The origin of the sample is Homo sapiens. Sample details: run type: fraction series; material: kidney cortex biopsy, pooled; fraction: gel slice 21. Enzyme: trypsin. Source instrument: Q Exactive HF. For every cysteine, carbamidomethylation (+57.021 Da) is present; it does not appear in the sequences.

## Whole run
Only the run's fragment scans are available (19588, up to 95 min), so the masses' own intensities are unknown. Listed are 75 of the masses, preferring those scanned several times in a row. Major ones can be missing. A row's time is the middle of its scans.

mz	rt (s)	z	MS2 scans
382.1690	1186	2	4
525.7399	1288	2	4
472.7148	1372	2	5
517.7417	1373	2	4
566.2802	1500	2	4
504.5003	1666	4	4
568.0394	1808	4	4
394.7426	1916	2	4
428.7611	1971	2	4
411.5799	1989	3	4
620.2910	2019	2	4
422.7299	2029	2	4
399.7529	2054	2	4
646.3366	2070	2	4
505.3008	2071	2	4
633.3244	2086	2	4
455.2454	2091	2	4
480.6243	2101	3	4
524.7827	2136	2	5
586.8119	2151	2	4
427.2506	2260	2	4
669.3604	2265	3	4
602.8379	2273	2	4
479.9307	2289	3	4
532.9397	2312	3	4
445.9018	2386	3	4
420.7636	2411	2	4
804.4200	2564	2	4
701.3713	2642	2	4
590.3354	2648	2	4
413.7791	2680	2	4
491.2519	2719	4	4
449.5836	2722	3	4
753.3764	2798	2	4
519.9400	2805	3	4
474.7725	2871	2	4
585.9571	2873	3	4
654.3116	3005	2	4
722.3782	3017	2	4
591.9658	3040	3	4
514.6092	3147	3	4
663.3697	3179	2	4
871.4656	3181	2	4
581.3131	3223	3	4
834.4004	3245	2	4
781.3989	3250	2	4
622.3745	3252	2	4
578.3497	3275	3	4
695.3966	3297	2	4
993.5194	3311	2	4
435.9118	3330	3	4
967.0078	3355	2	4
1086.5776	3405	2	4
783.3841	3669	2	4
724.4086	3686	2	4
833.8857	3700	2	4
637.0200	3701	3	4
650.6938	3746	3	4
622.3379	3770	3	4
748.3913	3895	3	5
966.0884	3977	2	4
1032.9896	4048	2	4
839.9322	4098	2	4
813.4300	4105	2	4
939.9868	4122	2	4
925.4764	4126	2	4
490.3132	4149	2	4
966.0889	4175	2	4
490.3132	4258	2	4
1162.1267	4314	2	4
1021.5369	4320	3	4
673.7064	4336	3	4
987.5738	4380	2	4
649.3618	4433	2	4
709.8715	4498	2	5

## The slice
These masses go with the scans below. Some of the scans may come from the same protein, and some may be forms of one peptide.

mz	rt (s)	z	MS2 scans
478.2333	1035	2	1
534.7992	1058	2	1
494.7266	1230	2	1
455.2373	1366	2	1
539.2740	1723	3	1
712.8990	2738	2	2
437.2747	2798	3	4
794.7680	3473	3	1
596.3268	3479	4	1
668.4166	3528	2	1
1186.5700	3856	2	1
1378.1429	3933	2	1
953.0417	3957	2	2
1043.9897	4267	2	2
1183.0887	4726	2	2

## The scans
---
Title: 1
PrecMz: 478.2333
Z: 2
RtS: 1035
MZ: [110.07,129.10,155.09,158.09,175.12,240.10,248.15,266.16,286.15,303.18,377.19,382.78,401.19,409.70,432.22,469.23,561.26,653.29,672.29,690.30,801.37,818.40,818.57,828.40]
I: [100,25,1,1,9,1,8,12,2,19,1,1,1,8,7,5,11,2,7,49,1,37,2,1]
What each peak is: {"imm H": 110.07, "y5": 690.30, "y6": 818.40, "y2": 303.18, "b2": 266.16, "y4": 561.26, "y1": 175.12, "b2-H2O": 248.15, "y6^2": 409.70, "y5-H2O": 672.29, "y3": 432.22, "p-H2O^2": 469.23, "b5": 653.29, "y2-NH3": 286.15, "y6-NH3": 801.37, "b3-H2O": 377.19, "y6-NH3^2": 401.19, "y1-NH3": 158.09}
Peptide: HKEEEQR [99%]

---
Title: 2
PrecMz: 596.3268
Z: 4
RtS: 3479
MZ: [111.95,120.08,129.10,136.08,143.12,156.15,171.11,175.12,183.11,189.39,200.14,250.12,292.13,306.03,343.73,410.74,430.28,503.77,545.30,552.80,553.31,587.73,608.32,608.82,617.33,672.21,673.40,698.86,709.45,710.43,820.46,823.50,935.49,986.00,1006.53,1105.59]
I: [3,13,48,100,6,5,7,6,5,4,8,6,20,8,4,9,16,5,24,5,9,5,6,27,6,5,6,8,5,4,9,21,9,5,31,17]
What each peak is: {"imm Y": 136.08, "y9": 1006.53, "y11-NH3^2": 608.82, "y5": 545.30, "b8": 823.50, "int YQ": 292.13, "y10": 1105.59, "y4": 430.28, "imm F": 120.08, "y8": 935.49, "y10^2": 553.31, "y7^2": 410.74, "y7": 820.46, "y12^2": 698.86, "b2": 171.11, "y11^2": 617.33, "y6": 673.40, "a2": 143.12, "y11-H2O^2": 608.32, "y1": 175.12, "y9^2": 503.77, "b7": 709.45, "y17^2": 986.00}
Peptide: LGIKPSINYYQVADFKDALAR [99%]

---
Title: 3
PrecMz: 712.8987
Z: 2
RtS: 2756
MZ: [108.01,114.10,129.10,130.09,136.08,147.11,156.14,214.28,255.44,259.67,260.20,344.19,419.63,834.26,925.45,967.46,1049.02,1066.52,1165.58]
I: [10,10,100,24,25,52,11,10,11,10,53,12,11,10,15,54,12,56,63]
What each peak is: {"y1-H2O": 129.10, "b10": 1165.58, "b9": 1066.52, "b8": 967.46, "y2": 260.20, "y1": 147.11, "imm Y": 136.08, "y1-NH3": 130.09}
Peptide: AVQSFRYDVVLK [90%]

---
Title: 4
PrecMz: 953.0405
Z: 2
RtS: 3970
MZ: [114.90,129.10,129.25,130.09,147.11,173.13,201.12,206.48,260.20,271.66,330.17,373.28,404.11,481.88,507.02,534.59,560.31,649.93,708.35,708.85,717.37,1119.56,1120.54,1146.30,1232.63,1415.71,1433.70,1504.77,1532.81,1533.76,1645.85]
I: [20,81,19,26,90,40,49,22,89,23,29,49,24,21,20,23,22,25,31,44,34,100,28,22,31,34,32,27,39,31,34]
What each peak is: {"b9": 1119.56, "y1": 147.11, "y2": 260.20, "y1-H2O": 129.10, "b2": 201.12, "y3": 373.28, "b12-NH3^2": 708.85, "a2": 173.13, "b13": 1532.81, "b12^2": 717.37, "b12-H2O": 1415.71, "b12-H2O^2": 708.35, "b10": 1232.63, "b3": 330.17, "y1-NH3": 130.09}
Peptide: SLELYRELDLNSVLLK [99%]

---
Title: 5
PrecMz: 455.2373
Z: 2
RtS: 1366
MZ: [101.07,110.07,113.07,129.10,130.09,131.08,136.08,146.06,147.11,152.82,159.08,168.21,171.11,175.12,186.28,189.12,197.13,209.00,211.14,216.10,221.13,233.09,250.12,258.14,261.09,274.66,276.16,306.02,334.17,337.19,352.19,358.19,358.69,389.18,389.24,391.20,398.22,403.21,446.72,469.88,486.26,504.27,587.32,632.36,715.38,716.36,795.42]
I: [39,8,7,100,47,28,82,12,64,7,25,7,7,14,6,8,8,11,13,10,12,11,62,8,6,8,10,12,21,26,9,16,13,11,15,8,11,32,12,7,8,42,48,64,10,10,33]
What each peak is: {"y1-H2O": 129.10, "imm Y": 136.08, "y5": 632.36, "y1": 147.11, "a2": 250.12, "y1-NH3": 130.09, "y4": 504.27, "y6": 795.42, "y3": 389.24, "p-NH3^2": 446.72, "b3-NH3": 389.18, "y6^2": 398.22, "y2": 276.16, "y2-H2O": 258.14, "y4-H2O": 486.26, "b2-NH3": 261.09}
Peptide: NYKDLEK [99%]

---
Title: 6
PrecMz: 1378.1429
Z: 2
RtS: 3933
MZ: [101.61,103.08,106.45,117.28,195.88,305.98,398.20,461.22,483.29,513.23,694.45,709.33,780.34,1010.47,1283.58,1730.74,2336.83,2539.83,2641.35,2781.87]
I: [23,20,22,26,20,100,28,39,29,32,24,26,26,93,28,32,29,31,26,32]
What each peak is: {"y9": 1010.47, "y4": 461.22, "y16": 1730.74, "int PSNV": 398.20, "y12": 1283.58, "y6": 709.33}
Peptide: LPSNVDQSALSCSLSADGMLTFCGPK [60%]

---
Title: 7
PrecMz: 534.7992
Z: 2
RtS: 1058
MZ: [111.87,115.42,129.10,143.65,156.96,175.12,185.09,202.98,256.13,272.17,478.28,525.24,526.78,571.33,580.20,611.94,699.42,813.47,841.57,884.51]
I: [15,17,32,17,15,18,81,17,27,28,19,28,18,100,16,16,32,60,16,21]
What each peak is: {"y5": 571.33, "b2": 185.09, "y7": 813.47, "y6": 699.42, "y2": 272.17, "b3": 256.13, "y8": 884.51, "y9^2": 478.28, "y1": 175.12}
Peptide: [+42.0106]-AAANKGNKPR [99%]

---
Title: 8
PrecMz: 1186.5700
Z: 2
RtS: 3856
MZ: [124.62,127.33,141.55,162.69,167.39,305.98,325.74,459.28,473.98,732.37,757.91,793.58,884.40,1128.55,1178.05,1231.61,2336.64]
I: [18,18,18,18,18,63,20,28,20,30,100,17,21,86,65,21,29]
What each peak is: {"y13^2": 757.91, "y6": 732.37, "y3": 459.28, "y10": 1231.61}
Peptide: NYFESTDGLIWVVDSADRQR selected as M+1 [55%]

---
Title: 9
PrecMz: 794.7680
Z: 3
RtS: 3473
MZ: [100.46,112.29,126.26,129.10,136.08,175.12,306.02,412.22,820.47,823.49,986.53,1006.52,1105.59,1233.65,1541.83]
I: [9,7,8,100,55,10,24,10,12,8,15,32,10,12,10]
The same neutral mass as scan 2, at another charge and at about the same time. Shared peaks include that scan's b8, y1, y7, y9 and y10.
What each peak is: {"imm Y": 136.08, "y9": 1006.52, "y7": 820.47, "y11": 1233.65, "int PSIN": 412.22, "y1": 175.12, "y10": 1105.59, "b8": 823.49}
Peptide: LGIKPSINYYQVADFKDALAR [90%]

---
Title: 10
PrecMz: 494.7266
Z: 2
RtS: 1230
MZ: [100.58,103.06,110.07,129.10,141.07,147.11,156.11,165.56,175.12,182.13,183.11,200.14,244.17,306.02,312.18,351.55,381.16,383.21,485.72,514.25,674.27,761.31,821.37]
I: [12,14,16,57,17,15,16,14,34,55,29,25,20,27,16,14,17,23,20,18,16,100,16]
What each peak is: {"y6": 761.31, "y1": 175.12, "a2": 200.14, "y3": 383.21, "p-H2O^2": 485.72, "y4": 514.25, "y6^2": 381.16, "y5": 674.27, "y2": 312.18, "imm H": 110.07}
Peptide: QVSCMAHR [99%]

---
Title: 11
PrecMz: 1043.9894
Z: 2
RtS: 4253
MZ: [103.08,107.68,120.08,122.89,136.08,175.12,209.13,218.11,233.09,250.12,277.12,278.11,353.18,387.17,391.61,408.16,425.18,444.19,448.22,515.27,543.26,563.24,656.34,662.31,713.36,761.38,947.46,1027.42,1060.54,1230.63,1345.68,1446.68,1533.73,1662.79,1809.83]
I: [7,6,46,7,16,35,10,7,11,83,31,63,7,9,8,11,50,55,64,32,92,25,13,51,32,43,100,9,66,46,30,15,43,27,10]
What each peak is: {"y8": 947.46, "a2": 250.12, "y9": 1060.54, "y4": 448.22, "b2": 278.11, "y6": 662.31, "b3": 425.18, "y11": 1230.63, "imm F": 120.08, "y7": 761.38, "y14": 1533.73, "y1": 175.12, "int FE": 277.12, "y12": 1345.68, "y15": 1662.79, "y5": 563.24, "imm Y": 136.08, "b3-NH3": 408.16, "y16": 1809.83, "b9": 1027.42}
Peptide: NYFESTDGLIWVVDSADR [99%]

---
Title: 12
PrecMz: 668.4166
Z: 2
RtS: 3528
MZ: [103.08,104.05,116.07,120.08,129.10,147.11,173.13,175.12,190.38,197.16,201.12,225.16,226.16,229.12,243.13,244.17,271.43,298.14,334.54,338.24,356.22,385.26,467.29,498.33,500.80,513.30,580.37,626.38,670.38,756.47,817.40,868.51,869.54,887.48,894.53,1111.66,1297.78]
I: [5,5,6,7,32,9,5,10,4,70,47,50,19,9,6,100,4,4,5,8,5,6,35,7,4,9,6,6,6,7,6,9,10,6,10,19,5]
What each peak is: {"y2": 244.17, "a2": 197.16, "b2": 225.16, "b4": 467.29, "y1-H2O": 129.10, "y2-H2O": 226.16, "b8": 894.53, "y8": 869.54, "y1": 147.11, "b3": 338.24, "b5": 580.37, "int LEL": 356.22}
Peptide: [+26.0157]-VVLELKADVVPK [85%]

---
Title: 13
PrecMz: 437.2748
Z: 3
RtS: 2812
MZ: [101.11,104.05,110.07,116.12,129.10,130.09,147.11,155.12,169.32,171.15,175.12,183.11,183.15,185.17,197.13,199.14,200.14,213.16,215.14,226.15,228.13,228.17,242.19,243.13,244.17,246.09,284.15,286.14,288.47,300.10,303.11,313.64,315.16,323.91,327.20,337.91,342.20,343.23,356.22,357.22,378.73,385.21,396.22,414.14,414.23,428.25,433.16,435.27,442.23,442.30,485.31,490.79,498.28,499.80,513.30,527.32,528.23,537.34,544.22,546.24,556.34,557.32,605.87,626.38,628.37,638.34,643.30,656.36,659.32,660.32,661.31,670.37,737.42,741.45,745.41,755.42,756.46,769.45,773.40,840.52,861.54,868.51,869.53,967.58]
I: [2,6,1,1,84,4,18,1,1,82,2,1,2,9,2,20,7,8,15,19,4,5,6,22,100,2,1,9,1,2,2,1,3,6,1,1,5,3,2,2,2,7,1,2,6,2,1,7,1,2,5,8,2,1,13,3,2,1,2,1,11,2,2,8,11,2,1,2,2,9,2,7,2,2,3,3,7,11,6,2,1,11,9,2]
Compared with scan 12, the neutral mass is about 26.02 Da lighter. Shared peaks include scan 12's y1, y2 and y8. Moved by the same mass: scan 12's b2 to 199.14, b8 to 868.51.
What each peak is: {"y2": 244.17, "y1-H2O": 129.10, "a2": 171.15, "int LE": 243.13, "b2": 199.14, "y2-H2O": 226.15, "y1": 147.11, "int LE-CO": 215.14, "y10^2": 556.34, "b8": 868.51, "y6": 628.37, "int VL-CO": 185.17, "y8": 869.53, "int ADV": 286.14, "y9-H2O^2": 490.79, "int VL": 213.16, "y7": 756.46, "int KA": 200.14, "int ADVV": 385.21, "y8^2": 435.27, "int KADV": 414.23, "int LK": 242.19, "int VLE": 342.20, "y1-NH3": 130.09, "y3": 343.23, "int KAD": 315.16, "a8": 840.52, "y7^2": 378.73, "int LEL": 356.22, "imm K": 101.11, "b9": 967.58, "int LKAD": 428.25, "y5": 557.32, "y4": 442.30, "y11^2": 605.87, "int VP": 197.13, "y9^2": 499.80}
Peptide: VVLELKADVVPK [99%]

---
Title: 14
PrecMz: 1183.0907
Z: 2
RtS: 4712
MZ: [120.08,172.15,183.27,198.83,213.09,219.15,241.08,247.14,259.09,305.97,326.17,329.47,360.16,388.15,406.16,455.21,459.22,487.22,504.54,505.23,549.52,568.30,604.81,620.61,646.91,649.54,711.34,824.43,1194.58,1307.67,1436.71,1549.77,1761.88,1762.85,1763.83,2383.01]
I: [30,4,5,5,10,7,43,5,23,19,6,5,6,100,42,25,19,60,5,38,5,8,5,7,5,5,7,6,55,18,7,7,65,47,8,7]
What each peak is: {"b3-H2O": 388.15, "y15": 1761.88, "b4-H2O": 487.22, "y10": 1194.58, "b2-H2O": 241.08, "b3": 406.16, "b4": 505.23, "imm F": 120.08, "int PDLE": 455.21, "b2": 259.09, "y11": 1307.67, "int PD": 213.09, "int PDLEL": 568.30, "y6": 711.34, "y12": 1436.71, "int FV-CO": 219.15, "y7": 824.43, "int PDL": 326.17, "int FV": 247.14}
Peptide: [+42.0106]-SEFVVPDLELPSWLTTGNYR [40%]

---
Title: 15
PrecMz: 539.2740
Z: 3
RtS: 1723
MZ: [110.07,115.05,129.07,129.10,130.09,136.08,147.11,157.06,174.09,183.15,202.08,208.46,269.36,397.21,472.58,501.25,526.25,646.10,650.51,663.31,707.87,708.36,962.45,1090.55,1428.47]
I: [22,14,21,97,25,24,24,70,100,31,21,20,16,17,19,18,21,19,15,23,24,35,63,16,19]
What each peak is: {"a2": 174.09, "y1-H2O": 129.10, "y8": 962.45, "b7-NH3": 708.36, "y1-NH3": 130.09, "imm Y": 136.08, "y1": 147.11, "y12^2": 707.87, "y5": 663.31, "imm H": 110.07, "b2": 202.08, "b5": 526.25, "y3": 397.21, "b10": 1090.55}
Peptide: NSPLNKAEVHESYK [99%]

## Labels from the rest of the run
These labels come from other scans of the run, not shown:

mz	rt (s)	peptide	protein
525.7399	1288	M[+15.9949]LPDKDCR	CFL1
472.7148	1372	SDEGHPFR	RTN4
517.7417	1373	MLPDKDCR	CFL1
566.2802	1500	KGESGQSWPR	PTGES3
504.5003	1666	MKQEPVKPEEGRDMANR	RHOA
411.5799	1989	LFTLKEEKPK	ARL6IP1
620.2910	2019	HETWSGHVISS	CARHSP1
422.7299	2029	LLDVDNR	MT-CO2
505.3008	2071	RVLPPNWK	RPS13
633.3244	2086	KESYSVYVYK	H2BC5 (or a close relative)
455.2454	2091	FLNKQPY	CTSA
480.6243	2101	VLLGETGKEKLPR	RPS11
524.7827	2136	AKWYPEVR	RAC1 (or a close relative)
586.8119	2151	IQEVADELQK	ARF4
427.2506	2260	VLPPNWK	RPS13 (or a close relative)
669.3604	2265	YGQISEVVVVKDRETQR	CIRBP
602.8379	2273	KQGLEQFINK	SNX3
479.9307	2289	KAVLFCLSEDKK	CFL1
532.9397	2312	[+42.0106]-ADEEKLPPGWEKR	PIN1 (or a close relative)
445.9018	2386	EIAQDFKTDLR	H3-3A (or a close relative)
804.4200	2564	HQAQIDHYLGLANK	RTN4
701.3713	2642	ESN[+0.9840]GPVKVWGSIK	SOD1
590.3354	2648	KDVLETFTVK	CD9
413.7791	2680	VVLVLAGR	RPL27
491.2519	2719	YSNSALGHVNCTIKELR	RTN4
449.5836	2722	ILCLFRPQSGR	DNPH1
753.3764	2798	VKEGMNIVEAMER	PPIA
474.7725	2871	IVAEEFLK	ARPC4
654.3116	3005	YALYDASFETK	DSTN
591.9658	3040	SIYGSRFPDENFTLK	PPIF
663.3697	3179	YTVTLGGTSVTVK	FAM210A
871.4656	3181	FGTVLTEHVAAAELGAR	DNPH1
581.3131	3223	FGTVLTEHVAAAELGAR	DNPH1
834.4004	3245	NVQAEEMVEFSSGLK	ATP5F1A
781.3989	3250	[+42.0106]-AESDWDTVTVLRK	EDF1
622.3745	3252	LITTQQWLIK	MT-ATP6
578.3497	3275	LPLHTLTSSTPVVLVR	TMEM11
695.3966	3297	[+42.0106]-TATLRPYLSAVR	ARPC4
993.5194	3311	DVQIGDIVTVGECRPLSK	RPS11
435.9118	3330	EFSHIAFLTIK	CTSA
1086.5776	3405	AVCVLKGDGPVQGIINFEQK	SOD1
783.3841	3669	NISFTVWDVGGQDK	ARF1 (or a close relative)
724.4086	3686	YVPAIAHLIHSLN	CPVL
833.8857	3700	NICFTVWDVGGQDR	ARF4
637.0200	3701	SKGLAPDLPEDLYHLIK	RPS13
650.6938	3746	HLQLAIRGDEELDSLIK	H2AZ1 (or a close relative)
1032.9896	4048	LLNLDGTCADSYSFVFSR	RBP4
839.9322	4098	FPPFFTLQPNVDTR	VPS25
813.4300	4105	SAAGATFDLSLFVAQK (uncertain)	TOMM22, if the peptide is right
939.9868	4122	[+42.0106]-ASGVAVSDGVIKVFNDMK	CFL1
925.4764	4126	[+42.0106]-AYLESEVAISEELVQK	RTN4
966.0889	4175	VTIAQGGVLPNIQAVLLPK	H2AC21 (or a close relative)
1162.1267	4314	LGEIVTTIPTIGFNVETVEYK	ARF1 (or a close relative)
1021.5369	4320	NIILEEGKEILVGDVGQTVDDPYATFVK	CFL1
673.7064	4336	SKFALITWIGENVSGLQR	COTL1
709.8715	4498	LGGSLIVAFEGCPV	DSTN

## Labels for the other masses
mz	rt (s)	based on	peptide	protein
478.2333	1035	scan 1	HKEEEQR	OPA3
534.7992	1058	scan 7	[+42.0106]-AAANKGNKPR	ADISSP
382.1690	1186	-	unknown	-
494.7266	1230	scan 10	QVSCMAHR	TMEM223
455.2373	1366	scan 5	NYKDLEK	MTRES1
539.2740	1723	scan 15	NSPLNKAEVHESYK	ACOX1
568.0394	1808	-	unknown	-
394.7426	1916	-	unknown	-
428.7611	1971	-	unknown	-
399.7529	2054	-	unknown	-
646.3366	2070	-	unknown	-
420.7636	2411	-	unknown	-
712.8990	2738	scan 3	AVQSFRYDVVLK	MTRES1
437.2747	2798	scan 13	VVLELKADVVPK	PPIF
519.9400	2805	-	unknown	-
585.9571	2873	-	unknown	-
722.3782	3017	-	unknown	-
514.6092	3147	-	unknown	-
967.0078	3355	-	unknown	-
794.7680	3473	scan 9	LGIKPSINYYQVADFKDALAR	RNASET2
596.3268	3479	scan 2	LGIKPSINYYQVADFKDALAR	RNASET2
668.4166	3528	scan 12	[+26.0157]-VVLELKADVVPK	PPIF
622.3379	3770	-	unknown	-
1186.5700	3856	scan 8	NYFESTDGLIWVVDSADRQR selected as M+1 (uncertain)	ARL2, if the peptide is right
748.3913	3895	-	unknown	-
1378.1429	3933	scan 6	LPSNVDQSALSCSLSADGMLTFCGPK (uncertain)	CRYAA, if the peptide is right
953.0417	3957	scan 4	SLELYRELDLNSVLLK	RNASET2
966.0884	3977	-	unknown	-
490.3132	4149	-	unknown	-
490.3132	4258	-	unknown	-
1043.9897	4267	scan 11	NYFESTDGLIWVVDSADR	ARL2
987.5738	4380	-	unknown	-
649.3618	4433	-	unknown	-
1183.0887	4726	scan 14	[+42.0106]-SEFVVPDLELPSWLTTGNYR (only a guess)	GM2A, if the peptide is right

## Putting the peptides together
- Scans 2, 4 and 9: 2 peptides of Ribonuclease T2 (RNASET2, O00584). These scans cover residues 138-174 of its 256 residues.
- Scans 3 and 5: 2 peptides of Mitochondrial transcription rescue factor 1 (MTRES1, Q9P0P8). These scans cover residues 131-149 of its 240 residues.